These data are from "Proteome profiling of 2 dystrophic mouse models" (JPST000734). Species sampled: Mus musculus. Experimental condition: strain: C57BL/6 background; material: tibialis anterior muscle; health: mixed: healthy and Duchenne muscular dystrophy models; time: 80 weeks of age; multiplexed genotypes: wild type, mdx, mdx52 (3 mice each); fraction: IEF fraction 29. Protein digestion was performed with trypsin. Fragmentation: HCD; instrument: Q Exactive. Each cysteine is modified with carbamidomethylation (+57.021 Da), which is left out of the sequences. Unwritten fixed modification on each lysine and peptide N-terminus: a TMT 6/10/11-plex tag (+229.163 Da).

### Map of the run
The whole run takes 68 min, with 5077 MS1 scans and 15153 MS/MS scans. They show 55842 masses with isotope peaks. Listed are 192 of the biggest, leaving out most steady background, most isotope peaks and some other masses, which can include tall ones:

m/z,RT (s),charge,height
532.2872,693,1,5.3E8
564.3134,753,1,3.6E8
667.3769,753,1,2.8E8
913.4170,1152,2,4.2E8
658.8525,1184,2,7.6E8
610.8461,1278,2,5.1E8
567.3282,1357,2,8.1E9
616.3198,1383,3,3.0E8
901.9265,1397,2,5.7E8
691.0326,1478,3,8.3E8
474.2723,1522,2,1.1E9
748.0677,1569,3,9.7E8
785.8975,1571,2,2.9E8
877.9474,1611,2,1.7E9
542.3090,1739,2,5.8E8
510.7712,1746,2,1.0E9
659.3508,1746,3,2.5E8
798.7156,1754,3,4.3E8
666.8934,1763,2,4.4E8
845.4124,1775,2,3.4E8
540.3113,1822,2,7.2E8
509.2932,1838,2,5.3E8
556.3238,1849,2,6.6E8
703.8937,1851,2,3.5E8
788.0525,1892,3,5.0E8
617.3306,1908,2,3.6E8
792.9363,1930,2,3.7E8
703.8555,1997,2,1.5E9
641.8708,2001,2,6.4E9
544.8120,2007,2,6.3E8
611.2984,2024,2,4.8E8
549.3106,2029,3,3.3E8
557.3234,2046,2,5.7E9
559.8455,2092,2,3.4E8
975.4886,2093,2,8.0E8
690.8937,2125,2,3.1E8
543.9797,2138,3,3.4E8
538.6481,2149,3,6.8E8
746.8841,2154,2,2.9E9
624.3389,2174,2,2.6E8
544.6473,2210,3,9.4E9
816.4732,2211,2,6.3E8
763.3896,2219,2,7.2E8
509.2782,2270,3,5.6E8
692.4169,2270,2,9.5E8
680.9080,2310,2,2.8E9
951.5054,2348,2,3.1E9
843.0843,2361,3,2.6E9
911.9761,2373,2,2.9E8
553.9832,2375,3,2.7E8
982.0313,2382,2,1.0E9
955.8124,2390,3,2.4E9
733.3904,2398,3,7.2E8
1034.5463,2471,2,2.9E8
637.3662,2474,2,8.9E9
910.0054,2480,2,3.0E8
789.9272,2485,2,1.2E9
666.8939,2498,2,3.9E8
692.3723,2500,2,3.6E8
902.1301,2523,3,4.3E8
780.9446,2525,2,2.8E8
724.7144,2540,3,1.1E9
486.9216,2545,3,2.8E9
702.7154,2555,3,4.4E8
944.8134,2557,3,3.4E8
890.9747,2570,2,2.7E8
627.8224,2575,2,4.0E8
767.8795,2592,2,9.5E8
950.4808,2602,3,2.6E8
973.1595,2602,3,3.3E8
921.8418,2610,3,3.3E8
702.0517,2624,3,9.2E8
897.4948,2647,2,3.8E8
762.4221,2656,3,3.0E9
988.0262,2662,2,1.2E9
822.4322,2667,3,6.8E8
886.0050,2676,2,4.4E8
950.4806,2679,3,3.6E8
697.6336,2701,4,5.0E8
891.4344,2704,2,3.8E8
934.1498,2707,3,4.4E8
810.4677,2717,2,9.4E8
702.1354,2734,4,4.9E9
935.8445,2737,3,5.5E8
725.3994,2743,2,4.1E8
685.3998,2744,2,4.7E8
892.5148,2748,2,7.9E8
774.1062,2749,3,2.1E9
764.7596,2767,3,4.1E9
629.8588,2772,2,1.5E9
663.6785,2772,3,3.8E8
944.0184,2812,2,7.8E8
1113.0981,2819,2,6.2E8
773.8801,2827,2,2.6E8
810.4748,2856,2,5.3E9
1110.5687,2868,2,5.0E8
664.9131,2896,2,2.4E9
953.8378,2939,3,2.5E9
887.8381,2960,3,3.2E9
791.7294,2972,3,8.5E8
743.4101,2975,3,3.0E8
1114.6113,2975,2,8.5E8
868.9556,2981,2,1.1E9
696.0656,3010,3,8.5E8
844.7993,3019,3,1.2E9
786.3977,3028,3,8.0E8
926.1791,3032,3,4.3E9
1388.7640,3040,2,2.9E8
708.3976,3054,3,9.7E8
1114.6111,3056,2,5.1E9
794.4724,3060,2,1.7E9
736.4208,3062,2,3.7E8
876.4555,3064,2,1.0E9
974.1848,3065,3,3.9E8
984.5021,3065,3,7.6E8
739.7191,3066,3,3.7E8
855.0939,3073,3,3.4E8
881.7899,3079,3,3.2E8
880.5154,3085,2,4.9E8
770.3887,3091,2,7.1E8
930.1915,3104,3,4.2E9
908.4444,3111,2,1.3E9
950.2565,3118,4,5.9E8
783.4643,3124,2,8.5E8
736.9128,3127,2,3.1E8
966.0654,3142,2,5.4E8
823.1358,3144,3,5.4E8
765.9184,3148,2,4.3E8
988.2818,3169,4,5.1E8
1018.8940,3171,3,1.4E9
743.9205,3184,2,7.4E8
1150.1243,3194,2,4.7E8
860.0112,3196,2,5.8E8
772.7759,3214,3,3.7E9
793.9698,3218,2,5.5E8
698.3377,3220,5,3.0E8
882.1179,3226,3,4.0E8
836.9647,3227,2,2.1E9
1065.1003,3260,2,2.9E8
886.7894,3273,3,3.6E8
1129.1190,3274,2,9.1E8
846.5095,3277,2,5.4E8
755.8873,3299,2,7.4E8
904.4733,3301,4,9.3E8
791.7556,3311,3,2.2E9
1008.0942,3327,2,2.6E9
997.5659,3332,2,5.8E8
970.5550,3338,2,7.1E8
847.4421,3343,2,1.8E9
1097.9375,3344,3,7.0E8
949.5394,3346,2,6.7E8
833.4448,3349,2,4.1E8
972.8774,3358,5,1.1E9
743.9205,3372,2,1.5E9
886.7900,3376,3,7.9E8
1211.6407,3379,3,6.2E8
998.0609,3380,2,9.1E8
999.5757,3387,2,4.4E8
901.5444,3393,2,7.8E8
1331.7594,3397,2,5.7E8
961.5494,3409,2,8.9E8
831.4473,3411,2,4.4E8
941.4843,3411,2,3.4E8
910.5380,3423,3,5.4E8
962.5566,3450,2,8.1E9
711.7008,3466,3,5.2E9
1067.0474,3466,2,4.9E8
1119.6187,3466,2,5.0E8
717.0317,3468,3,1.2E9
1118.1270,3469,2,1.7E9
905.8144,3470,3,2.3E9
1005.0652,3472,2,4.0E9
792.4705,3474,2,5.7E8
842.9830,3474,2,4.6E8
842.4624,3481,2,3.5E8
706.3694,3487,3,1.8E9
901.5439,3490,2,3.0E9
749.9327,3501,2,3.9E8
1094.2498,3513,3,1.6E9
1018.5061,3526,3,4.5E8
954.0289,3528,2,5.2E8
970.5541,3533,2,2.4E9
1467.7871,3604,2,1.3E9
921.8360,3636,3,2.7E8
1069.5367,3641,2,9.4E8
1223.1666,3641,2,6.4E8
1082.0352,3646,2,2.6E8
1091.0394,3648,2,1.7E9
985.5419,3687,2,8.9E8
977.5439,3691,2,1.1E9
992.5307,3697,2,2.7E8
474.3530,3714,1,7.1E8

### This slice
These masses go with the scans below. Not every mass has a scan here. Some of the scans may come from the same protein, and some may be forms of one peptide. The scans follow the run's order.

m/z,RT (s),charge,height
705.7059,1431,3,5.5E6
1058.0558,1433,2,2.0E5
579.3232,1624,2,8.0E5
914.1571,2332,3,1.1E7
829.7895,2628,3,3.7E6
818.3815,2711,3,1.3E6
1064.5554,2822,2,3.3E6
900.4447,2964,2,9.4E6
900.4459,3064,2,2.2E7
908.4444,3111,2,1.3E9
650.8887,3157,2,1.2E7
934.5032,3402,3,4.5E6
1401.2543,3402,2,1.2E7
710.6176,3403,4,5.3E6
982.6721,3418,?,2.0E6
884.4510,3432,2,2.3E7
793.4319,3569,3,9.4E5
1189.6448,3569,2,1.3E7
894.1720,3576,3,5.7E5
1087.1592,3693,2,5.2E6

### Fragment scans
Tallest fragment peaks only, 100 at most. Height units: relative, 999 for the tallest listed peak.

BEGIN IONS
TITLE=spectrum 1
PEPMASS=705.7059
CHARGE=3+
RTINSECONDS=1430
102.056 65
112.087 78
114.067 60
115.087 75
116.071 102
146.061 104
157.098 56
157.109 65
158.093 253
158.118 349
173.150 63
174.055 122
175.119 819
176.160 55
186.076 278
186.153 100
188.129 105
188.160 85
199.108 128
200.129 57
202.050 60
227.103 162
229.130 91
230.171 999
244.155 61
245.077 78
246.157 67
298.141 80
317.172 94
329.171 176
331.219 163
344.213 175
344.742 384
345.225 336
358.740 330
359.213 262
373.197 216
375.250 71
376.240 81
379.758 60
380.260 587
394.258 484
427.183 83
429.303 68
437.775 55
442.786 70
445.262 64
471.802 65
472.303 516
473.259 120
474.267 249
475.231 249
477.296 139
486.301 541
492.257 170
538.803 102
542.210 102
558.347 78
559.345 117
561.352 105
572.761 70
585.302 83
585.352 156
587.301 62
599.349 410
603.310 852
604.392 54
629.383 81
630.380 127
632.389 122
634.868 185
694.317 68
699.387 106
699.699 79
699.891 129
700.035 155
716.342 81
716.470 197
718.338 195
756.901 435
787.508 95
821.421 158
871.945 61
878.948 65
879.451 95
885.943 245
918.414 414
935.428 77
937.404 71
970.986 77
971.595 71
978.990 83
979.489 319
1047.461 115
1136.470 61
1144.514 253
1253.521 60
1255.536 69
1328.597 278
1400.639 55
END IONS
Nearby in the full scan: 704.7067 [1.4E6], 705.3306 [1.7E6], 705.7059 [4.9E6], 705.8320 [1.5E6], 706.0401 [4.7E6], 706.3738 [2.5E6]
Marked peaks:
| m/z | ion |
|---|---|
| 102.056 | Imm-E |
| 112.087 | Imm-R-NH3 |
| 157.109 | y(1)-H2O |
| 158.093 | y(1)-NH3 |
| 175.119 | y(1) |
| 199.108 | int PE-CO |
| 227.103 | int PE |
| 229.130 | y(2)-NH3 |
| 230.171 | cleaved tag |
| 245.077 | int ED |
| 246.157 | y(2) |
| 298.141 | int PEA |
| 331.219 | a(1) |
| 345.225 | y(3) |
| 358.740 | b(2)^2 |
| 359.213 | b(1) |
| 394.258 | b(3)^2 |
| 427.183 | int PEAE |
| 429.303 | int KA |
| 442.786 | b(4)^2 |
| 474.267 | y(4) |
| 477.296 | b(5)-H2O^2 |
| 486.301 | b(5)^2 |
| 542.210 | int PEAED |
| 572.761 | y(10)^2 |
| 585.302 | y(5)-H2O |
| 599.349 | b(7)^2 |
| 603.310 | y(5) |
| 634.868 | b(8)^2 |
| 699.387 | b(9)^2 |
| 699.699 | precursor-H2O^3 |
| 699.891 | b(9)^2+i |
| 700.035 | precursor-NH3^3 |
| 716.470 | b(2) |
| 718.338 | y(6) |
| 756.901 | b(10)^2 |
| 787.508 | b(3) |
| 821.421 | b(11)^2 |
| 878.948 | y(14)^2 |
| 879.451 | y(14)^2+i |
| 885.943 | b(12)^2 |
| 918.414 | y(8) |
| 971.595 | b(5) |
| 1047.461 | y(9) |
| 1144.514 | y(10) |
| 1328.597 | y(12) |
Peptide call: EKAPSPEAEDEEVAR (very high, 99%)
Protein: Retinol dehydrogenase 13 (Rdh13, Q8CEE7)

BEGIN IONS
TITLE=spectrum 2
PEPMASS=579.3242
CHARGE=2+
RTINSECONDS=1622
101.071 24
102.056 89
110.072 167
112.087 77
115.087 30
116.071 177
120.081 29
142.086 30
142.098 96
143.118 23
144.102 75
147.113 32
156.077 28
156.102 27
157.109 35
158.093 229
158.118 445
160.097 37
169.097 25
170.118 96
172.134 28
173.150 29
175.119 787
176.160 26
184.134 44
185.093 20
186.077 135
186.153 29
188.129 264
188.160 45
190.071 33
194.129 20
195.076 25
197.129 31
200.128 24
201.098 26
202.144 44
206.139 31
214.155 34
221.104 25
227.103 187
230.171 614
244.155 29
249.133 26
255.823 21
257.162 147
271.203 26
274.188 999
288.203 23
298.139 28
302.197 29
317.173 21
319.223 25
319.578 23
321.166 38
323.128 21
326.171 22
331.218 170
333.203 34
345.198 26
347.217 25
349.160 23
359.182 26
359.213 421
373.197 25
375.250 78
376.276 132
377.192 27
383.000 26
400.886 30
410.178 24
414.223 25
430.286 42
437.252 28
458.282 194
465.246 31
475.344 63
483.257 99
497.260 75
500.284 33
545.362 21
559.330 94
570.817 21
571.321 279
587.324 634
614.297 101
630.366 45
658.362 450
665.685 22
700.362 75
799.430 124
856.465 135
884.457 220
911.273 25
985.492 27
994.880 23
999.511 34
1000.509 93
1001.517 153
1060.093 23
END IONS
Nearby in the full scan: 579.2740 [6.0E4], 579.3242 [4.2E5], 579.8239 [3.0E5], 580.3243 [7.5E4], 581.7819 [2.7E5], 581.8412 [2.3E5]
Marked peaks:
| m/z | ion |
|---|---|
| 102.056 | Imm-E |
| 112.087 | Imm-R-NH3 |
| 157.109 | y(1)-H2O |
| 158.093 | y(1)-NH3 |
| 169.097 | int AP |
| 175.119 | y(1) |
| 227.103 | int PE |
| 230.171 | cleaved tag |
| 257.162 | y(2)-NH3 |
| 274.188 | y(2) |
| 298.139 | int EAP |
| 326.171 | int PEV |
| 331.218 | a(1) |
| 359.213 | b(1) |
| 430.286 | a(2) |
| 458.282 | b(2) |
| 483.257 | y(4)-NH3 |
| 500.284 | y(4) |
| 559.330 | a(3) |
| 571.321 | y(5) |
| 587.324 | b(3) |
| 630.366 | a(4) |
| 658.362 | b(4) |
| 700.362 | y(6) |
| 799.430 | y(7) |
| 856.465 | a(6) |
| 884.457 | b(6) |
Peptide call: EVEAPEVR (very high, 98%)
Protein: Trafficking protein particle complex subunit 14 (Trappc14, Q3UTZ3)

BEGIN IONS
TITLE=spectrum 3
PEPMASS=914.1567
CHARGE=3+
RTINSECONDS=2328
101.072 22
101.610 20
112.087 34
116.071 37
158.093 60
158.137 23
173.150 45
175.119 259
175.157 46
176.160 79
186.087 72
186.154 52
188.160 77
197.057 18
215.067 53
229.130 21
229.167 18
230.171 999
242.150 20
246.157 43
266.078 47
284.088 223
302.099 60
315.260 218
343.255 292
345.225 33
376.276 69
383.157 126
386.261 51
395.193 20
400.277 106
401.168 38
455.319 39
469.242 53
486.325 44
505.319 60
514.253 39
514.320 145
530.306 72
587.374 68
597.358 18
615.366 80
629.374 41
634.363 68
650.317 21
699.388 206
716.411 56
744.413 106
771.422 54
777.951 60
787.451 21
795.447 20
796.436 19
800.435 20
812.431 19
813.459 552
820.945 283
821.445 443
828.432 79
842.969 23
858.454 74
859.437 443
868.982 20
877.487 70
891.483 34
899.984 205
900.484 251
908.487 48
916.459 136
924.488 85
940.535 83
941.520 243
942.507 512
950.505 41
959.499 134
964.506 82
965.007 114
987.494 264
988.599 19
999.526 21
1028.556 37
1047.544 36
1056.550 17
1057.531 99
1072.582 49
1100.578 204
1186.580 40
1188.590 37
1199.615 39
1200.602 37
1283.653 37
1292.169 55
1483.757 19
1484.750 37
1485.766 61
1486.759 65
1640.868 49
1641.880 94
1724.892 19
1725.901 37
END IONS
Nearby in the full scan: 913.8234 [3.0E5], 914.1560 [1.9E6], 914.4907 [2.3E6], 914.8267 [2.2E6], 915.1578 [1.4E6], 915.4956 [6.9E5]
Marked peaks:
| m/z | ion |
|---|---|
| 101.072 | Imm-Q |
| 112.087 | Imm-R-NH3 |
| 158.093 | y(1)-NH3 |
| 175.119 | y(1) |
| 186.087 | int GQ |
| 229.130 | y(2)-NH3 |
| 230.171 | cleaved tag |
| 242.150 | int GAL |
| 246.157 | y(2) |
| 284.088 | int EDG-H2O |
| 302.099 | int EDG |
| 315.260 | a(1) |
| 343.255 | b(1) |
| 345.225 | y(3) |
| 400.277 | b(2) |
| 455.319 | int PK |
| 469.242 | int PSVGQ |
| 486.325 | a(3) |
| 514.320 | b(3) |
| 530.306 | y(5) |
| 587.374 | a(4) |
| 597.358 | b(4)-H2O |
| 615.366 | b(4) |
| 629.374 | y(6) |
| 699.388 | int PKED |
| 716.411 | y(7) |
| 744.413 | b(5) |
| 777.951 | b(11)^2 |
| 795.447 | y(8)-H2O |
| 796.436 | y(8)-NH3 |
| 812.431 | y(13)-NH3^2 |
| 813.459 | y(8) |
| 820.945 | y(13)^2 |
| 821.445 | y(13)^2+i |
| 828.432 | int PKEDE |
| 859.437 | b(6) |
| 868.982 | y(14)-NH3^2 |
| 877.487 | y(14)^2 |
| 899.984 | b(13)^2 |
| 900.484 | b(13)^2+i |
| 908.487 | precursor-NH3^3 |
| 916.459 | b(7) |
| 924.488 | y(9)-H2O |
| 941.520 | y(16)^2 |
| 942.507 | y(9) |
| 959.499 | a(8) |
| 964.506 | b(14)^2 |
| 965.007 | b(14)^2+i |
| 987.494 | b(8) |
| 1047.544 | b(16)-H2O^2 |
| 1056.550 | b(16)^2 |
| 1057.531 | y(10) |
| 1072.582 | a(9) |
| 1100.578 | b(9) |
| 1186.580 | y(11) |
| 1199.615 | y(21)^2 |
Peptide call: IGNTEDGALPKEDEPSVGQVAR (very high, 99%)
Protein: (E3-independent) E2 ubiquitin-conjugating enzyme UBE2O (Ube2o, Q6ZPJ3)

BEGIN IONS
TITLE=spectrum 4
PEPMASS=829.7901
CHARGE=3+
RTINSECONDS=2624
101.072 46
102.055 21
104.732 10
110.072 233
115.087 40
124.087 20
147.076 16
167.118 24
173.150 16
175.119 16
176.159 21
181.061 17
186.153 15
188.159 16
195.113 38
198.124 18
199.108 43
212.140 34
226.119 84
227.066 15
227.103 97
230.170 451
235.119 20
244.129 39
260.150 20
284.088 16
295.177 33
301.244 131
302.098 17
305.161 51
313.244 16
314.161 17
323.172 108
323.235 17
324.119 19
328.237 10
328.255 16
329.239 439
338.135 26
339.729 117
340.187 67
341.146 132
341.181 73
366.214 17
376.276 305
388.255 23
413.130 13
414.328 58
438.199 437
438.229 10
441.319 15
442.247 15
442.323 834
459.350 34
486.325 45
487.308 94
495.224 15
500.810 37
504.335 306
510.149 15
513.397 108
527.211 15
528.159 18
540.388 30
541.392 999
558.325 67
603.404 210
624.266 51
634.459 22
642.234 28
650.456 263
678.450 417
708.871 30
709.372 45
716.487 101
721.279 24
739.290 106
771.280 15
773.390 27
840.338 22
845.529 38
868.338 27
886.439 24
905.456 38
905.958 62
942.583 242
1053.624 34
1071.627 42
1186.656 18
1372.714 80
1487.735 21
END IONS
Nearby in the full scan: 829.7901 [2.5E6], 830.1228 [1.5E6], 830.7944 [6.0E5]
Marked peaks:
| m/z | ion |
|---|---|
| 101.072 | Imm-Q |
| 102.055 | Imm-E |
| 110.072 | Imm-H |
| 167.118 | int PP-CO |
| 195.113 | int PP |
| 198.124 | int PQ-CO |
| 199.108 | int EP-CO |
| 226.119 | int PQ |
| 227.103 | int EP |
| 230.170 | cleaved tag |
| 235.119 | int HP |
| 284.088 | int DGE-H2O |
| 301.244 | a(1) |
| 302.098 | int DGE |
| 323.172 | int PPQ |
| 329.239 | b(1) |
| 339.729 | b(4)^2 |
| 340.187 | int PEL |
| 341.146 | int PQD |
| 376.276 | y(1) |
| 388.255 | b(5)^2 |
| 414.328 | a(2) |
| 438.199 | int PPQD |
| 442.323 | b(2) |
| 486.325 | y(2)-H2O |
| 487.308 | y(2)-NH3 |
| 500.810 | b(7)^2 |
| 504.335 | y(2) |
| 513.397 | a(3) |
| 527.211 | int PQDGE |
| 541.392 | b(3) |
| 558.325 | b(8)^2 |
| 603.404 | y(3) |
| 624.266 | int PPQDGE |
| 642.234 | int PQDGED |
| 650.456 | a(4) |
| 678.450 | b(4) |
| 708.871 | b(11)^2 |
| 709.372 | b(11)^2+i |
| 716.487 | y(4) |
| 773.390 | b(12)^2 |
| 845.529 | y(5) |
| 886.439 | b(14)^2 |
| 905.456 | y(14)^2 |
| 905.958 | y(14)^2+i |
| 942.583 | y(6) |
| 1053.624 | y(7)-H2O |
| 1071.627 | y(7) |
| 1186.656 | y(8) |
| 1372.714 | y(10) |
| 1487.735 | y(11) |
Peptide call: VLVHPPQDGEDEPELVQK (very high, 99%)
Protein: ATP-dependent Clp protease proteolytic subunit, mitochondrial (Clpp, O88696)

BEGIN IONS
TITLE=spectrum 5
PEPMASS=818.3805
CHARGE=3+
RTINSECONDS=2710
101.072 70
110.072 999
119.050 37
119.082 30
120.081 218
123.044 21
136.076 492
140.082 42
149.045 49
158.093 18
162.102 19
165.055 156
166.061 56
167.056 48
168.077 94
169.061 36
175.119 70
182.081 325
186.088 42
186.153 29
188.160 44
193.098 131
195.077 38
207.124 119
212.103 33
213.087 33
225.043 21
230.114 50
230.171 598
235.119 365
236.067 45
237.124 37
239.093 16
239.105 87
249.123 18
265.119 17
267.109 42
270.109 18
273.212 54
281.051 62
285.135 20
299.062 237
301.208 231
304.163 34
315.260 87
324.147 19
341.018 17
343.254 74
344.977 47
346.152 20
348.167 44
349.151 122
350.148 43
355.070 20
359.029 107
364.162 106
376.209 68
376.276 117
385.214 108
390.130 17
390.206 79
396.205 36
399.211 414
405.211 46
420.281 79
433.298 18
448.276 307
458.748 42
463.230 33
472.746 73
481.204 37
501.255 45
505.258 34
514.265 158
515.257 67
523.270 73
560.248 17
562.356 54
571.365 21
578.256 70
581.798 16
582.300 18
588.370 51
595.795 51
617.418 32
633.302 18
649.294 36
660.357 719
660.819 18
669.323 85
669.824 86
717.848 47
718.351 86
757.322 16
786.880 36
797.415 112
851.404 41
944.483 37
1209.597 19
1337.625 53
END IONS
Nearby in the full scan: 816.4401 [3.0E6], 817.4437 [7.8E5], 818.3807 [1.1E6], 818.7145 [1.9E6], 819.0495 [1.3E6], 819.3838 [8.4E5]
Marked peaks:
| m/z | ion |
|---|---|
| 101.072 | Imm-Q |
| 110.072 | Imm-H |
| 120.081 | Imm-F |
| 136.076 | Imm-Y |
| 158.093 | int QG-CO |
| 182.081 | y(1) |
| 186.088 | int QG |
| 207.124 | int PH-CO |
| 212.103 | int TQ-H2O |
| 213.087 | int PD |
| 230.114 | int TQ |
| 230.171 | cleaved tag |
| 235.119 | int PH |
| 237.124 | int TY-CO |
| 239.105 | y(2) |
| 249.123 | int FT |
| 265.119 | int TY |
| 267.109 | int HE |
| 273.212 | a(1) |
| 285.135 | int HF |
| 301.208 | b(1) |
| 346.152 | int EPH-H2O |
| 349.151 | y(3)-H2O |
| 350.148 | int PDH |
| 364.162 | int EPH |
| 390.206 | b(5)-H2O^2 |
| 399.211 | b(5)^2 |
| 420.281 | a(2) |
| 448.276 | b(2) |
| 463.230 | int PHEV |
| 472.746 | b(6)^2 |
| 481.204 | int HEVD |
| 514.265 | b(7)-H2O^2 |
| 523.270 | b(7)^2 |
| 578.256 | int PHEVD |
| 595.795 | b(8)-H2O^2 |
| 649.294 | int PHEVDA |
| 660.357 | b(4) |
| 669.323 | b(9)^2 |
| 669.824 | b(9)^2+i |
| 717.848 | b(10)^2 |
| 797.415 | b(5) |
| 944.483 | b(6) |
Peptide call: AFPDHFTYEPHEVDATQGY (very high, 99%)
Protein: Glycogen [starch] synthase, muscle (Gys1, Q9Z1E4)

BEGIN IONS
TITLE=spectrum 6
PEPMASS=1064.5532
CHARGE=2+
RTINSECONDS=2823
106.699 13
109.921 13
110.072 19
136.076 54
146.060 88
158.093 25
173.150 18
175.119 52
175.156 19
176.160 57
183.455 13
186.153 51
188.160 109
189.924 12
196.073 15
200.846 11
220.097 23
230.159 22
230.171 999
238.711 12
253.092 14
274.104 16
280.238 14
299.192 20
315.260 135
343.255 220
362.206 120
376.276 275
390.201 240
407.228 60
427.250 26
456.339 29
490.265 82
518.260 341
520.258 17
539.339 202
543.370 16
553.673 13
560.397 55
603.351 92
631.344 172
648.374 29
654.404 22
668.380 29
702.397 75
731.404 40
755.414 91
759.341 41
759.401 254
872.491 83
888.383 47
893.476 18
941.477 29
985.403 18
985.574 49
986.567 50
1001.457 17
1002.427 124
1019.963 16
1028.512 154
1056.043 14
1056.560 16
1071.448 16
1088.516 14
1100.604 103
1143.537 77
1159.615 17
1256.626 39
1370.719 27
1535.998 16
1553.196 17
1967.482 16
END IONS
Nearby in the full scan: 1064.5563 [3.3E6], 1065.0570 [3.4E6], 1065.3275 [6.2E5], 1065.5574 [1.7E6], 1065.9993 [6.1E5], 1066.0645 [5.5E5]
Marked peaks:
| m/z | ion |
|---|---|
| 136.076 | Imm-Y |
| 230.171 | cleaved tag |
| 274.104 | int SGE |
| 362.206 | a(1) |
| 376.276 | y(1) |
| 390.201 | b(1) |
| 490.265 | a(2) |
| 518.260 | b(2) |
| 539.339 | y(2) |
| 603.351 | a(3) |
| 631.344 | b(3) |
| 668.380 | y(3) |
| 731.404 | a(4) |
| 755.414 | y(4) |
| 759.401 | b(4) |
| 872.491 | b(5) |
| 941.477 | y(6) |
| 985.574 | b(6) |
| 1028.512 | y(7) |
| 1056.043 | precursor-NH3^2 |
| 1100.604 | b(7) |
| 1143.537 | y(8) |
| 1256.626 | y(9) |
Peptide call: CQLQLLDSGESEYK (very high, 99%)
Protein: Protein mono-ADP-ribosyltransferase PARP3 (Parp3, Q3ULW8)

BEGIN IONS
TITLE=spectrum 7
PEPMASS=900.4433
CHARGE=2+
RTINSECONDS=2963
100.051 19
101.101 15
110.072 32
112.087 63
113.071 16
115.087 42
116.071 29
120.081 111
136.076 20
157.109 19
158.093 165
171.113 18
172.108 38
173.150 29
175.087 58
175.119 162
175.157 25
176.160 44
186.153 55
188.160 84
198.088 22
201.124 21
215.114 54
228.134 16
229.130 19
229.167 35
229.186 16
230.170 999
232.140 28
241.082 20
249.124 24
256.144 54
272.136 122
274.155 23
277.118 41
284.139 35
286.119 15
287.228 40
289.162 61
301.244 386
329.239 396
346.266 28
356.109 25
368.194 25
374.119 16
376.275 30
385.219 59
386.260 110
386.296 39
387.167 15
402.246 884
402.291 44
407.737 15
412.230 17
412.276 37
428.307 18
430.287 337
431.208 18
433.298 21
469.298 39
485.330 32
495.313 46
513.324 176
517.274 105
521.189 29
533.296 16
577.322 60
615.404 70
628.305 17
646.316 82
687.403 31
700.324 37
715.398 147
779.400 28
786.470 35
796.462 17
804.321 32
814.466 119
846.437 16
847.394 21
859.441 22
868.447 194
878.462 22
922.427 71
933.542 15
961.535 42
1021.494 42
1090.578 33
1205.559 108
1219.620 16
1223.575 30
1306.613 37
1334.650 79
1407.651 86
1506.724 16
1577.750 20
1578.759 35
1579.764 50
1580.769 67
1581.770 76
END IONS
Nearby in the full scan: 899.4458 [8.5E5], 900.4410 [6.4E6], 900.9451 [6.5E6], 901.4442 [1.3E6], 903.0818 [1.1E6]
Marked peaks:
| m/z | ion |
|---|---|
| 112.087 | Imm-R-NH3 |
| 120.081 | Imm-F |
| 157.109 | y(1)-H2O |
| 158.093 | y(1)-NH3 |
| 171.113 | int IG |
| 175.119 | y(1) |
| 215.114 | y(2)-NH3 |
| 228.134 | int IGG |
| 230.170 | cleaved tag |
| 232.140 | y(2) |
| 249.124 | int FE-CO |
| 272.136 | y(3)-NH3 |
| 277.118 | int FE |
| 289.162 | y(3) |
| 301.244 | a(1) |
| 329.239 | b(1) |
| 356.109 | int EED-H2O |
| 374.119 | int EED |
| 385.219 | y(4)-NH3 |
| 402.246 | y(4) |
| 402.291 | a(2) |
| 412.276 | b(2)-H2O |
| 430.287 | b(2) |
| 513.324 | b(3)-CH4SO |
| 517.274 | y(5) |
| 521.189 | int FEED |
| 577.322 | b(3) |
| 628.305 | y(6)-H2O |
| 646.316 | y(6) |
| 715.398 | b(4)-CH4SO |
| 779.400 | b(4) |
| 814.466 | b(5)-CH4SO |
| 868.447 | precursor-CH4SO^2 |
| 878.462 | b(5) |
| 922.427 | y(8) |
| 961.535 | b(6)-CH4SO |
| 1021.494 | y(9) |
| 1090.578 | b(7)-CH4SO |
| 1205.559 | y(10)-H2O |
| 1219.620 | b(8)-CH4SO |
| 1223.575 | y(10) |
| 1306.613 | y(11)-CH4SO |
| 1334.650 | b(9)-CH4SO |
| 1407.651 | y(12)-CH4SO |
Peptide call: VTM(ox)W(ox)VFEEDIGGR (high, 90%)
Protein: Glycerol-3-phosphate dehydrogenase [NAD(+)], cytoplasmic (Gpd1, P13707)

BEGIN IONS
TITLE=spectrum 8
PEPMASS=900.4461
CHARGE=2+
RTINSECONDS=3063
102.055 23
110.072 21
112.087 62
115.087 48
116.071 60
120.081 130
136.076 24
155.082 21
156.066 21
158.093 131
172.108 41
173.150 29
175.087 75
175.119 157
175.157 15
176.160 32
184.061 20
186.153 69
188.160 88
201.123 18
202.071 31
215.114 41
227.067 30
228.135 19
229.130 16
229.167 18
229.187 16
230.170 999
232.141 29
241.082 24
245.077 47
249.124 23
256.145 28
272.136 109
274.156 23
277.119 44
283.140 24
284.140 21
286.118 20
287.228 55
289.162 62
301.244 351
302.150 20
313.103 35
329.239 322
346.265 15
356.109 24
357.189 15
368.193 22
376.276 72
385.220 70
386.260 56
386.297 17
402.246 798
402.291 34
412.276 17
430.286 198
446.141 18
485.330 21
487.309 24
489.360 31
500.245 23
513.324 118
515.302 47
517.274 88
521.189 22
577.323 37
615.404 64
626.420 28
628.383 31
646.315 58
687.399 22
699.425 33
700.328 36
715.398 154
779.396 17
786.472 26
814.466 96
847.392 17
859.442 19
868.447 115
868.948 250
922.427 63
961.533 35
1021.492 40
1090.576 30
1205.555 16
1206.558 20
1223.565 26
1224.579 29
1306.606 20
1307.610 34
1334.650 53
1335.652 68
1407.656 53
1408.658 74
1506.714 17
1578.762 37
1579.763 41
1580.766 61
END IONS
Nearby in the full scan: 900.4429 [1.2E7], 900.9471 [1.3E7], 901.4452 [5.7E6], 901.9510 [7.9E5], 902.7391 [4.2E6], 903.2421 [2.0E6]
Same precursor as scan 7, but 2 min later. Shared peaks include that scan's y(2), y(3), y(4), y(5), y(6), y(8), y(9) and y(10).
Marked peaks:
| m/z | ion |
|---|---|
| 102.055 | Imm-E |
| 112.087 | Imm-R-NH3 |
| 120.081 | Imm-F |
| 158.093 | y(1)-NH3 |
| 175.119 | y(1) |
| 215.114 | y(2)-NH3 |
| 227.067 | int ED-H2O |
| 228.135 | int IGG |
| 230.170 | cleaved tag |
| 232.141 | y(2) |
| 245.077 | int ED |
| 249.124 | int FE-CO |
| 272.136 | y(3)-NH3 |
| 274.156 | int W(ox)V-CO |
| 277.119 | int FE |
| 289.162 | y(3) |
| 301.244 | a(1) |
| 302.150 | int W(ox)V |
| 329.239 | b(1) |
| 385.220 | y(4)-NH3 |
| 402.246 | y(4) |
| 402.291 | a(2) |
| 412.276 | b(2)-H2O |
| 430.286 | b(2) |
| 500.245 | y(5)-NH3 |
| 513.324 | b(3)-CH4SO |
| 517.274 | y(5) |
| 521.189 | int FEED |
| 577.323 | b(3) |
| 646.315 | y(6) |
| 715.398 | b(4)-CH4SO |
| 779.396 | b(4) |
| 814.466 | b(5)-CH4SO |
| 868.447 | precursor-CH4SO^2 |
| 922.427 | y(8) |
| 961.533 | b(6)-CH4SO |
| 1021.492 | y(9) |
| 1090.576 | b(7)-CH4SO |
| 1205.555 | y(10)-H2O |
| 1206.558 | y(10)-H2O+i |
| 1223.565 | y(10) |
| 1224.579 | y(10)+i |
| 1306.606 | y(11)-CH4SO |
| 1334.650 | b(9)-CH4SO |
| 1335.652 | b(9)-CH4SO+i |
| 1407.656 | y(12)-CH4SO |
| 1408.658 | y(12)-CH4SO+i |
Peptide call: VTM(ox)W(ox)VFEEDIGGR (high, 90%)
Protein: Glycerol-3-phosphate dehydrogenase [NAD(+)], cytoplasmic (Gpd1, P13707)

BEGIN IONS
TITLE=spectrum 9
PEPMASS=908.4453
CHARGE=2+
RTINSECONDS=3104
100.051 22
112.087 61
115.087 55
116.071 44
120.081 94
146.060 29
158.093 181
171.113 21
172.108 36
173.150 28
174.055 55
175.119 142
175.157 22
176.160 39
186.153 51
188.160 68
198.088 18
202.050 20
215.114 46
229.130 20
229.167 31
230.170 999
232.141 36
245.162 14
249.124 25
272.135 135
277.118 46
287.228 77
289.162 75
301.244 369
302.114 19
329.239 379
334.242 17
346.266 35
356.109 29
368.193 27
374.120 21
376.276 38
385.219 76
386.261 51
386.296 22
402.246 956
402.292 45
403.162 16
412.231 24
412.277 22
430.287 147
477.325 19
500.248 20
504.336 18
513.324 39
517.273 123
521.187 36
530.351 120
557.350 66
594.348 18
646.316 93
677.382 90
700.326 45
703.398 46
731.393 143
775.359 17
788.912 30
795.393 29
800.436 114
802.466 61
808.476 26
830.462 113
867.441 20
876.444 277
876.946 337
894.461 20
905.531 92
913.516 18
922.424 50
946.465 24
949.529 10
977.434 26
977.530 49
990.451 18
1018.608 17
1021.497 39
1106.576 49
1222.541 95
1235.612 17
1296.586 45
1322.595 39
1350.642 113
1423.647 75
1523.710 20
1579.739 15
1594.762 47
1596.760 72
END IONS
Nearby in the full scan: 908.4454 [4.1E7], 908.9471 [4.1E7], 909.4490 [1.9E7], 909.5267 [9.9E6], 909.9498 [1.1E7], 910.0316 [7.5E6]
Compared with scan 8, the neutral mass is about 16.00 Da heavier. The peaks in common include that scan's y(1), y(2), y(3), y(4), y(5), y(6), y(8) and y(9). Shifted by that mass: scan 8's b(4) to 795.393.
Marked peaks:
| m/z | ion |
|---|---|
| 112.087 | Imm-R-NH3 |
| 120.081 | Imm-F |
| 158.093 | y(1)-NH3 |
| 171.113 | int IG |
| 175.119 | y(1) |
| 215.114 | y(2)-NH3 |
| 230.170 | cleaved tag |
| 232.141 | y(2) |
| 249.124 | int FE-CO |
| 272.135 | y(3)-NH3 |
| 277.118 | int FE |
| 289.162 | y(3) |
| 301.244 | a(1) |
| 329.239 | b(1) |
| 356.109 | int EED-H2O |
| 374.120 | int EED |
| 385.219 | y(4)-NH3 |
| 402.246 | y(4) |
| 402.292 | a(2) |
| 412.277 | b(2)-H2O |
| 430.287 | b(2) |
| 500.248 | y(5)-NH3 |
| 513.324 | b(3)-CH4SO |
| 517.273 | y(5) |
| 521.187 | int FEED |
| 646.316 | y(6) |
| 731.393 | b(4)-CH4SO |
| 775.359 | y(7) |
| 795.393 | b(4) |
| 830.462 | b(5)-CH4SO |
| 876.444 | b(5)-H2O |
| 894.461 | b(5) |
| 922.424 | y(8) |
| 977.530 | b(6)-CH4SO |
| 1021.497 | y(9) |
| 1106.576 | b(7)-CH4SO |
| 1222.541 | y(10)-NH3 |
| 1235.612 | b(8)-CH4SO |
| 1322.595 | y(11)-CH4SO |
| 1350.642 | b(9)-CH4SO |
| 1423.647 | y(12)-CH4SO |
Peptide call: VTM(ox)W(diox)VFEEDIGGR (high, 90%)
Protein: Glycerol-3-phosphate dehydrogenase [NAD(+)], cytoplasmic (Gpd1, P13707)

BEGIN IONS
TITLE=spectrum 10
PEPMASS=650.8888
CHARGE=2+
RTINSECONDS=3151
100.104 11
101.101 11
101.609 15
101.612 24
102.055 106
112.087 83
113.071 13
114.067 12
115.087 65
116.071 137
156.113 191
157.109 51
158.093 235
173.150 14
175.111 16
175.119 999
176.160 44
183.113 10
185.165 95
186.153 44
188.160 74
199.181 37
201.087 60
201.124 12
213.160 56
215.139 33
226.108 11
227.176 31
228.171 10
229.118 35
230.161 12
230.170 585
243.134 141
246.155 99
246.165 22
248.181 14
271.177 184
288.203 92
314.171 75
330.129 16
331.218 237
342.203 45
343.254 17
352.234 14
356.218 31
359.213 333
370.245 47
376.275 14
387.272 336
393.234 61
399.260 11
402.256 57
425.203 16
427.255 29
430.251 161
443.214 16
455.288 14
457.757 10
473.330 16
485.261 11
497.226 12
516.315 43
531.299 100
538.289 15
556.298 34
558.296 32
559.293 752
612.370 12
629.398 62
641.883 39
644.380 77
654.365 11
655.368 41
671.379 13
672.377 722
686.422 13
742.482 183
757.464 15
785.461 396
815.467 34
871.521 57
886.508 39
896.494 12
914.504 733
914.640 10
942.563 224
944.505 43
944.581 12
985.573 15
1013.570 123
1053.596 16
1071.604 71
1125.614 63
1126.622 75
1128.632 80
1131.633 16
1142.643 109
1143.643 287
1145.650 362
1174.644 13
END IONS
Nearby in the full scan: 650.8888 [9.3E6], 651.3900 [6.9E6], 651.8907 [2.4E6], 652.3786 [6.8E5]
Marked peaks:
| m/z | ion |
|---|---|
| 102.055 | Imm-E |
| 112.087 | Imm-R-NH3 |
| 157.109 | y(1)-H2O |
| 158.093 | y(1)-NH3 |
| 175.119 | y(1) |
| 185.165 | int VL-CO |
| 199.181 | int IL-CO |
| 201.087 | int AE |
| 201.124 | int EV-CO |
| 213.160 | int VL |
| 215.139 | int EI-CO |
| 227.176 | int IL |
| 229.118 | int EV |
| 230.170 | cleaved tag |
| 243.134 | int EI |
| 271.177 | y(2)-NH3 |
| 288.203 | y(2) |
| 314.171 | int AEI |
| 331.218 | a(1) |
| 342.203 | int LEV |
| 356.218 | int EIL |
| 359.213 | b(1) |
| 370.245 | y(3)-NH3 |
| 387.272 | y(3) |
| 402.256 | a(2) |
| 427.255 | int AEIL |
| 430.251 | b(2) |
| 455.288 | int ILEV |
| 485.261 | int EILE |
| 516.315 | y(4) |
| 531.299 | a(3) |
| 559.293 | b(3) |
| 612.370 | y(5)-NH3 |
| 629.398 | y(5) |
| 641.883 | precursor-H2O^2 |
| 644.380 | a(4) |
| 654.365 | b(4)-H2O |
| 672.377 | b(4) |
| 742.482 | y(6) |
| 757.464 | a(5) |
| 785.461 | b(5) |
| 871.521 | y(7) |
| 886.508 | a(6) |
| 896.494 | b(6)-H2O |
| 914.504 | b(6) |
| 942.563 | y(8) |
| 985.573 | a(7) |
| 1013.570 | b(7) |
Peptide call: EAEILEVLR (very high, 99%)
Protein: Oxygen-dependent coproporphyrinogen-III oxidase, mitochondrial (Cpox, P36552)

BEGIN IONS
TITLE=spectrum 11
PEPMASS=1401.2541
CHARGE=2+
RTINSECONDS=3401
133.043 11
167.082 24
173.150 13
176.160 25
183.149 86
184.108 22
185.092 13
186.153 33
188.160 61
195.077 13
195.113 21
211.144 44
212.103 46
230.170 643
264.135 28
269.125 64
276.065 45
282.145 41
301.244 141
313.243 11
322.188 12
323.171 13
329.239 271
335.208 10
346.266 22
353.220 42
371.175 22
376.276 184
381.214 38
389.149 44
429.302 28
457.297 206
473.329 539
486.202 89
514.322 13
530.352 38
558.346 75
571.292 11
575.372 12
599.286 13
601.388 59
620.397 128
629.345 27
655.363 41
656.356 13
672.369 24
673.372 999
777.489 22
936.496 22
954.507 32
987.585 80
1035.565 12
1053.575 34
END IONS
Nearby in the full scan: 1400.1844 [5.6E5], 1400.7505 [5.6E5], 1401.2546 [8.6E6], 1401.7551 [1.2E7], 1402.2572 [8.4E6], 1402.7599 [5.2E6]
Marked peaks:
| m/z | ion |
|---|---|
| 133.043 | Imm-C(cam) |
| 167.082 | int PS-H2O |
| 183.149 | int PI-CO |
| 184.108 | int PN-CO |
| 185.092 | int PS |
| 195.113 | int PP |
| 211.144 | int PI |
| 212.103 | int PN |
| 230.170 | cleaved tag |
| 264.135 | int PPS-H2O |
| 269.125 | int PNG |
| 276.065 | int CD |
| 282.145 | int PPS |
| 301.244 | a(1) |
| 329.239 | b(1) |
| 371.175 | int PIC |
| 376.276 | y(1) |
| 381.214 | int PPSV |
| 389.149 | int ICD |
| 429.302 | a(2) |
| 457.297 | b(2) |
| 473.329 | y(2) |
| 486.202 | int PICD |
| 530.352 | a(3) |
| 558.346 | b(3) |
| 599.286 | int PICDL |
| 620.397 | y(3) |
| 655.363 | b(4)-H2O |
| 673.372 | b(4) |
| 936.496 | b(7)-H2O |
| 954.507 | b(7) |
| 987.585 | y(7) |
| 1035.565 | b(8)-H2O |
| 1053.575 | b(8) |
Peptide call: VQTDPPSVPICDLYPNGVFPK (very high, 99%)
Protein: Methionine aminopeptidase 2 (Metap2, O08663)

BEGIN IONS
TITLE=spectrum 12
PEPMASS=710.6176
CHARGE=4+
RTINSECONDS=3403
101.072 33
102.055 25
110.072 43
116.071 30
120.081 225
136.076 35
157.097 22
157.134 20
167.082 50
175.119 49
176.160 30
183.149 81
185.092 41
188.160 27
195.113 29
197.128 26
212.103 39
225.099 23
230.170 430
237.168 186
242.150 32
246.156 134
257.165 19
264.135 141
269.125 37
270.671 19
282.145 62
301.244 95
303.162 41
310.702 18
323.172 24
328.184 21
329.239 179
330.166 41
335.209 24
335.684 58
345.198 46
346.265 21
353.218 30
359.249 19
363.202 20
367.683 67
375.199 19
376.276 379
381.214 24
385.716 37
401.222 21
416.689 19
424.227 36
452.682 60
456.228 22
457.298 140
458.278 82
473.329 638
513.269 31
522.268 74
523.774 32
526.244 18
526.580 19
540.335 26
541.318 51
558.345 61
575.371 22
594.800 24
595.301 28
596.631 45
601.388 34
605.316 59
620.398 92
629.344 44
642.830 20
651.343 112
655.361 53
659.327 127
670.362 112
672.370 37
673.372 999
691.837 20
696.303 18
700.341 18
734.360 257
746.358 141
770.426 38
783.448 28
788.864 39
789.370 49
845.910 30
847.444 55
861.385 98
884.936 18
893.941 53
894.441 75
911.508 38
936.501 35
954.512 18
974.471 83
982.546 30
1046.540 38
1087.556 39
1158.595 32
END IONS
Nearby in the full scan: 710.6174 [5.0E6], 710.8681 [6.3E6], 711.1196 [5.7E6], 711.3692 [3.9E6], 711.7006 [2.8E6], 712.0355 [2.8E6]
Marked peaks: nothing assigned
Peptide call: unknown

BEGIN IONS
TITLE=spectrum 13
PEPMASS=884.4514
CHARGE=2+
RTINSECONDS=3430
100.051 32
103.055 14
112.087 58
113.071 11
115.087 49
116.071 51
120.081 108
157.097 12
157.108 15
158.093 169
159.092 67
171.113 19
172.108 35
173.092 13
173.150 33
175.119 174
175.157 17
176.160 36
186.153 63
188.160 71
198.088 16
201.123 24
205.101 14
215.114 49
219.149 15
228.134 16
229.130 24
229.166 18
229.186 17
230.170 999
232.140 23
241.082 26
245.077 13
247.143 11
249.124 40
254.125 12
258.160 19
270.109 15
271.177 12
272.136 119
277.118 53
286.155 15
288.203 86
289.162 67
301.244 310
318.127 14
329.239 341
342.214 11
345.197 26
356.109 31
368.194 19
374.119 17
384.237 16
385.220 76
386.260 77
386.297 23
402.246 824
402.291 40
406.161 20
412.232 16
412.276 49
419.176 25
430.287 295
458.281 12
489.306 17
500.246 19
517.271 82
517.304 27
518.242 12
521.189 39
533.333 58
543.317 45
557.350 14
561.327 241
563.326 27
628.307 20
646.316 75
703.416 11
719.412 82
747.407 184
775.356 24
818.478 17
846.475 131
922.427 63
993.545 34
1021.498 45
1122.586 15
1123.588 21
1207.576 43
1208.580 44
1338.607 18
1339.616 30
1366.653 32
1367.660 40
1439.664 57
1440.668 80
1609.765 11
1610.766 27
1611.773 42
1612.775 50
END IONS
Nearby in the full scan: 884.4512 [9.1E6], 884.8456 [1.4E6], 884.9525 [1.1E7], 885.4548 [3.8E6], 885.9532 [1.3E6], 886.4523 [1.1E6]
Relative to scan 7, the neutral mass is about 31.98 Da lighter. The peaks in common include scan 7's y(1), y(2), y(3), y(4), y(5), y(6), y(8) and y(9). Moved by the same mass: scan 7's b(4) to 747.407, b(5) to 846.475.
Marked peaks:
| m/z | ion |
|---|---|
| 112.087 | Imm-R-NH3 |
| 120.081 | Imm-F |
| 157.108 | y(1)-H2O |
| 158.093 | y(1)-NH3 |
| 159.092 | Imm-W |
| 171.113 | int IG |
| 175.119 | y(1) |
| 215.114 | y(2)-NH3 |
| 219.149 | int VF-CO |
| 228.134 | int IGG |
| 230.170 | cleaved tag |
| 232.140 | y(2) |
| 245.077 | int ED |
| 247.143 | int VF |
| 249.124 | int FE-CO |
| 258.160 | int WV-CO |
| 272.136 | y(3)-NH3 |
| 277.118 | int FE |
| 286.155 | int WV |
| 289.162 | y(3) |
| 301.244 | a(1) |
| 318.127 | int MW |
| 329.239 | b(1) |
| 356.109 | int EED-H2O |
| 374.119 | int EED |
| 384.237 | y(4)-H2O |
| 385.220 | y(4)-NH3 |
| 402.246 | y(4) |
| 402.291 | a(2) |
| 406.161 | int FEE |
| 412.276 | b(2)-H2O |
| 419.176 | int TMW |
| 430.287 | b(2) |
| 500.246 | y(5)-NH3 |
| 517.271 | y(5) |
| 518.242 | int TMWV |
| 521.189 | int FEED |
| 533.333 | a(3) |
| 543.317 | b(3)-H2O |
| 561.327 | b(3) |
| 628.307 | y(6)-H2O |
| 646.316 | y(6) |
| 719.412 | a(4) |
| 747.407 | b(4) |
| 775.356 | y(7) |
| 818.478 | a(5) |
| 846.475 | b(5) |
| 922.427 | y(8) |
| 993.545 | b(6) |
| 1021.498 | y(9) |
| 1122.586 | b(7) |
| 1207.576 | y(10) |
| 1208.580 | y(10)+i |
| 1338.607 | y(11) |
| 1366.653 | b(9) |
| 1367.660 | b(9)+i |
| 1439.664 | y(12) |
| 1440.668 | y(12)+i |
Peptide call: VTMWVFEEDIGGR (very high, 99%)
Protein: Glycerol-3-phosphate dehydrogenase [NAD(+)], cytoplasmic (Gpd1, P13707)

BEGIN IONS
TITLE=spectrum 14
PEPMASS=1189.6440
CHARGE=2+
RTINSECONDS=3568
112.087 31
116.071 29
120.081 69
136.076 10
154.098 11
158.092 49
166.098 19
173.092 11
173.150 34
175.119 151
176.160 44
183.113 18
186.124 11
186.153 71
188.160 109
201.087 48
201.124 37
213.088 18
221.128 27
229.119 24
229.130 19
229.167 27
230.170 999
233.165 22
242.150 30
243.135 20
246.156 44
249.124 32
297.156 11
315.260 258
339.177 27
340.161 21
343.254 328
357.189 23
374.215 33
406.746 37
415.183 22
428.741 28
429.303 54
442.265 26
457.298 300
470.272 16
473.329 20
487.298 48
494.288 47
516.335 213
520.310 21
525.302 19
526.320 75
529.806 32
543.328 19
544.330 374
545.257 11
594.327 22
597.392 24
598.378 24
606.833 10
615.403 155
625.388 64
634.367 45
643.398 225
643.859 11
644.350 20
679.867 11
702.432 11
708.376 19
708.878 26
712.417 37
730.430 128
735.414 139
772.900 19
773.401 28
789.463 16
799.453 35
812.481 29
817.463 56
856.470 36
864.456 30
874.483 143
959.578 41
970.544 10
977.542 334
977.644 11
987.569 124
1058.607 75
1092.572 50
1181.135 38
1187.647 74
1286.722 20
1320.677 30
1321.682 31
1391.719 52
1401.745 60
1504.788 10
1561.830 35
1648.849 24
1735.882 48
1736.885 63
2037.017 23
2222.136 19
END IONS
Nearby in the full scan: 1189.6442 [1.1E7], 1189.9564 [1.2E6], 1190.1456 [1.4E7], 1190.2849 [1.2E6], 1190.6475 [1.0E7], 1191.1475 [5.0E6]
Marked peaks:
| m/z | ion |
|---|---|
| 112.087 | Imm-R-NH3 |
| 120.081 | Imm-F |
| 158.092 | y(1)-NH3 |
| 173.092 | int AE-CO |
| 175.119 | y(1) |
| 201.087 | int AE |
| 201.124 | int EV-CO |
| 221.128 | int TF-CO |
| 229.119 | int EV |
| 229.130 | y(2)-NH3 |
| 230.170 | cleaved tag |
| 242.150 | int LQ |
| 243.135 | int LE |
| 246.156 | y(2) |
| 249.124 | int TF |
| 315.260 | a(1) |
| 343.254 | b(1) |
| 357.189 | y(3)-NH3 |
| 374.215 | y(3) |
| 415.183 | int AEVD |
| 429.303 | a(2) |
| 457.298 | b(2) |
| 470.272 | y(4)-NH3 |
| 487.298 | y(4) |
| 516.335 | a(3) |
| 526.320 | b(3)-H2O |
| 544.330 | b(3) |
| 615.403 | a(4) |
| 625.388 | b(4)-H2O |
| 634.367 | y(5) |
| 643.398 | b(4) |
| 702.432 | a(5) |
| 712.417 | b(5)-H2O |
| 730.430 | b(5) |
| 735.414 | y(6) |
| 772.900 | y(14)-NH3^2 |
| 773.401 | y(14)-NH3^2+i |
| 789.463 | a(6) |
| 799.453 | b(6)-H2O |
| 817.463 | b(6) |
| 856.470 | b(7)-H2O |
| 864.456 | y(7) |
| 874.483 | b(7) |
| 959.578 | a(8) |
| 970.544 | b(8)-NH3 |
| 977.542 | y(8) |
| 987.569 | b(8) |
| 1058.607 | b(9) |
| 1092.572 | y(9) |
| 1181.135 | precursor-NH3^2 |
| 1187.647 | b(10) |
| 1286.722 | b(11) |
| 1320.677 | y(11) |
| 1321.682 | y(11)+i |
| 1391.719 | y(12) |
| 1401.745 | b(12) |
| 1561.830 | y(14) |
| 1648.849 | y(15) |
| 1735.882 | y(16) |
| 1736.885 | y(16)+i |
Peptide call: INSVSSGLAEVDLETFLQAR (very high, 99%)
Protein: Citramalyl-CoA lyase, mitochondrial (Clybl, Q8R4N0)

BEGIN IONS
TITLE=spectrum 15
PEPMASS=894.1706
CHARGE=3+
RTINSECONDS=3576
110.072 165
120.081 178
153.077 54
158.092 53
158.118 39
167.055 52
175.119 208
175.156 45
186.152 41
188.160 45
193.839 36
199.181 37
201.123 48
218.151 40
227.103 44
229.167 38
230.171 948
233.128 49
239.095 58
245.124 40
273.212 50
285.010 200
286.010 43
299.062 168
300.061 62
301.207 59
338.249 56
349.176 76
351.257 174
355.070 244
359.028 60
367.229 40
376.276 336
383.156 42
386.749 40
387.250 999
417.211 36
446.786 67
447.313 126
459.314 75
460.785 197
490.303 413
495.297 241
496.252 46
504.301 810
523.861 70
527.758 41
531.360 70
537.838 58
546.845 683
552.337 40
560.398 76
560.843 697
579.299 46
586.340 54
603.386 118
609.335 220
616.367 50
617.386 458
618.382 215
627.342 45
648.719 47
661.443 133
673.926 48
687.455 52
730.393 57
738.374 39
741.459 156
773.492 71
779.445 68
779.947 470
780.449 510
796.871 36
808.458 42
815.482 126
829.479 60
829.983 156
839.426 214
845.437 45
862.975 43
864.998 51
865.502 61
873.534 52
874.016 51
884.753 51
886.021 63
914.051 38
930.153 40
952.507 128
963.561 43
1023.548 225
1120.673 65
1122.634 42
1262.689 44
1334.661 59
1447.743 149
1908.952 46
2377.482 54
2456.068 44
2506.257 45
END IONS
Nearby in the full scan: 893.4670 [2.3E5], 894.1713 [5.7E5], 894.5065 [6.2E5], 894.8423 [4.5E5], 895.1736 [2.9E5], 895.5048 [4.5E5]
Marked peaks:
| m/z | ion |
|---|---|
| 120.081 | Imm-F |
| 158.092 | y(1)-NH3 |
| 175.119 | y(1) |
| 201.123 | int SL |
| 230.171 | cleaved tag |
| 245.124 | y(2)-NH3 |
| 273.212 | a(1) |
| 301.207 | b(1) |
| 383.156 | int D(-h2o)DVA |
| 387.250 | b(3)^2 |
| 460.785 | b(4)^2 |
| 495.297 | b(5)-H2O^2 |
| 496.252 | y(4) |
| 504.301 | b(5)^2 |
| 560.843 | b(6)^2 |
| 609.335 | y(5) |
| 617.386 | b(7)^2 |
| 673.926 | b(8)^2 |
| 738.374 | y(6) |
| 773.492 | b(3) |
| 779.947 | b(10)^2 |
| 780.449 | b(10)^2+i |
| 829.479 | b(11)^2 |
| 839.426 | y(7) |
| 864.998 | b(12)^2 |
| 865.502 | b(12)^2+i |
| 952.507 | y(8) |
| 963.561 | b(14)-NH3^2 |
| 1023.548 | y(9) |
| 1120.673 | b(6) |
| 1334.661 | y(12) |
| 1447.743 | y(13) |
Peptide call: AKDFSLILD(-h2o)DVAITELSFSR (low, 45%); AKDFSLILDD(-h2o)VAITELSFSR (low, 45%)
The fragments leave the site open.
Protein: Prohibitin-2 (Phb2, O35129)

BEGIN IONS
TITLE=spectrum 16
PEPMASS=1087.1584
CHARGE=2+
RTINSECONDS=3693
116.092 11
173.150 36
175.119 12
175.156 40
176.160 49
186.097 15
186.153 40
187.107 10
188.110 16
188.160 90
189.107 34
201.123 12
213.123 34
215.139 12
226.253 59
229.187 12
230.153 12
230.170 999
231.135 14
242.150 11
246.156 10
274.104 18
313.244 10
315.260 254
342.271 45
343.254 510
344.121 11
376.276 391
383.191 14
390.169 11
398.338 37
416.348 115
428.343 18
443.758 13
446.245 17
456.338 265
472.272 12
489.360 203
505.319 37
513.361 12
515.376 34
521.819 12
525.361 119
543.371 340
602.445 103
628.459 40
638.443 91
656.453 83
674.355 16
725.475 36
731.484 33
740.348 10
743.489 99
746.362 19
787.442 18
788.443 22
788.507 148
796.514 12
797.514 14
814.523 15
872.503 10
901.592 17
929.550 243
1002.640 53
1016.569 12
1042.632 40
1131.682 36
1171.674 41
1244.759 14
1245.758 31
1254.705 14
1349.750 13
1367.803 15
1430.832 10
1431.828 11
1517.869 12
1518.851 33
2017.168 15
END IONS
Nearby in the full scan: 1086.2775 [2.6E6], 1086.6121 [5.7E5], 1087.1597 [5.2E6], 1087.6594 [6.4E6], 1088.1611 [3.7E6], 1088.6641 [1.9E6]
Marked peaks:
| m/z | ion |
|---|---|
| 201.123 | int LS |
| 215.139 | int TI |
| 230.170 | cleaved tag |
| 274.104 | int SAD |
| 315.260 | a(1) |
| 343.254 | b(1) |
| 376.276 | y(1) |
| 428.343 | a(2) |
| 456.338 | b(2) |
| 489.360 | y(2) |
| 515.376 | a(3) |
| 525.361 | b(3)-H2O |
| 543.371 | b(3) |
| 602.445 | y(3) |
| 628.459 | a(4) |
| 638.443 | b(4)-H2O |
| 656.453 | b(4) |
| 725.475 | b(5)-H2O |
| 731.484 | y(4) |
| 743.489 | b(5) |
| 788.507 | y(5) |
| 796.514 | b(6)-H2O |
| 814.523 | b(6) |
| 901.592 | y(6) |
| 929.550 | b(7) |
| 1002.640 | y(7) |
| 1042.632 | b(8) |
| 1131.682 | y(8) |
| 1171.674 | b(9) |
| 1244.759 | y(9) |
| 1254.705 | b(10)-H2O |
| 1367.803 | b(11)-H2O |
| 1430.832 | y(11) |
| 1431.828 | y(11)+i |
| 1517.869 | y(12) |
Peptide call: ILSISADIETIGEILK (very high, 99%)
Protein: Heterogeneous nuclear ribonucleoprotein K (Hnrnpk, P61979)

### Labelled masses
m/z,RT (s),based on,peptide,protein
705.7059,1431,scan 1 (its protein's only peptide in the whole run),EKAPSPEAEDEEVAR,Rdh13 (rests on one peptide)
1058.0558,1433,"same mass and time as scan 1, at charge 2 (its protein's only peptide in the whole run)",EKAPSPEAEDEEVAR,Rdh13 (rests on one peptide)
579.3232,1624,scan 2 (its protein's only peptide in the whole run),EVEAPEVR,Trappc14 (rests on one peptide)
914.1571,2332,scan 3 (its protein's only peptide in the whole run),IGNTEDGALPKEDEPSVGQVAR,Ube2o (rests on one peptide)
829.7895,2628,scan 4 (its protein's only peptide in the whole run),VLVHPPQDGEDEPELVQK,Clpp (rests on one peptide)
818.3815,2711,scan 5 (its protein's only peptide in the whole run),AFPDHFTYEPHEVDATQGY,Gys1 (rests on one peptide)
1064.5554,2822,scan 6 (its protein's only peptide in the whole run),CQLQLLDSGESEYK,Parp3 (rests on one peptide)
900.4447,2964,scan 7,VTM(ox)W(ox)VFEEDIGGR,Gpd1
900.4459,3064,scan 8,VTM(ox)W(ox)VFEEDIGGR,Gpd1
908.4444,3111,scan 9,VTM(ox)W(diox)VFEEDIGGR,Gpd1
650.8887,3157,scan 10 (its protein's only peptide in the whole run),EAEILEVLR,Cpox (rests on one peptide)
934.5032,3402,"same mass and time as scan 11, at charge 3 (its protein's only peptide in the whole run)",VQTDPPSVPICDLYPNGVFPK,Metap2 (rests on one peptide)
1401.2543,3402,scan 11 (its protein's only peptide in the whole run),VQTDPPSVPICDLYPNGVFPK,Metap2 (rests on one peptide)
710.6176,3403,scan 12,unknown,-
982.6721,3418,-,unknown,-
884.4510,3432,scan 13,VTMWVFEEDIGGR,Gpd1
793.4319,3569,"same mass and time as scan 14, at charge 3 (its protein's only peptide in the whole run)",INSVSSGLAEVDLETFLQAR,Clybl (rests on one peptide)
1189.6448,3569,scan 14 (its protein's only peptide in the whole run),INSVSSGLAEVDLETFLQAR,Clybl (rests on one peptide)
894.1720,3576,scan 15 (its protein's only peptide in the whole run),AKDFSLILD(-h2o)DVAITELSFSR (site uncertain),Phb2 (rests on one peptide)
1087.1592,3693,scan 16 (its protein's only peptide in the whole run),ILSISADIETIGEILK,Hnrnpk (rests on one peptide)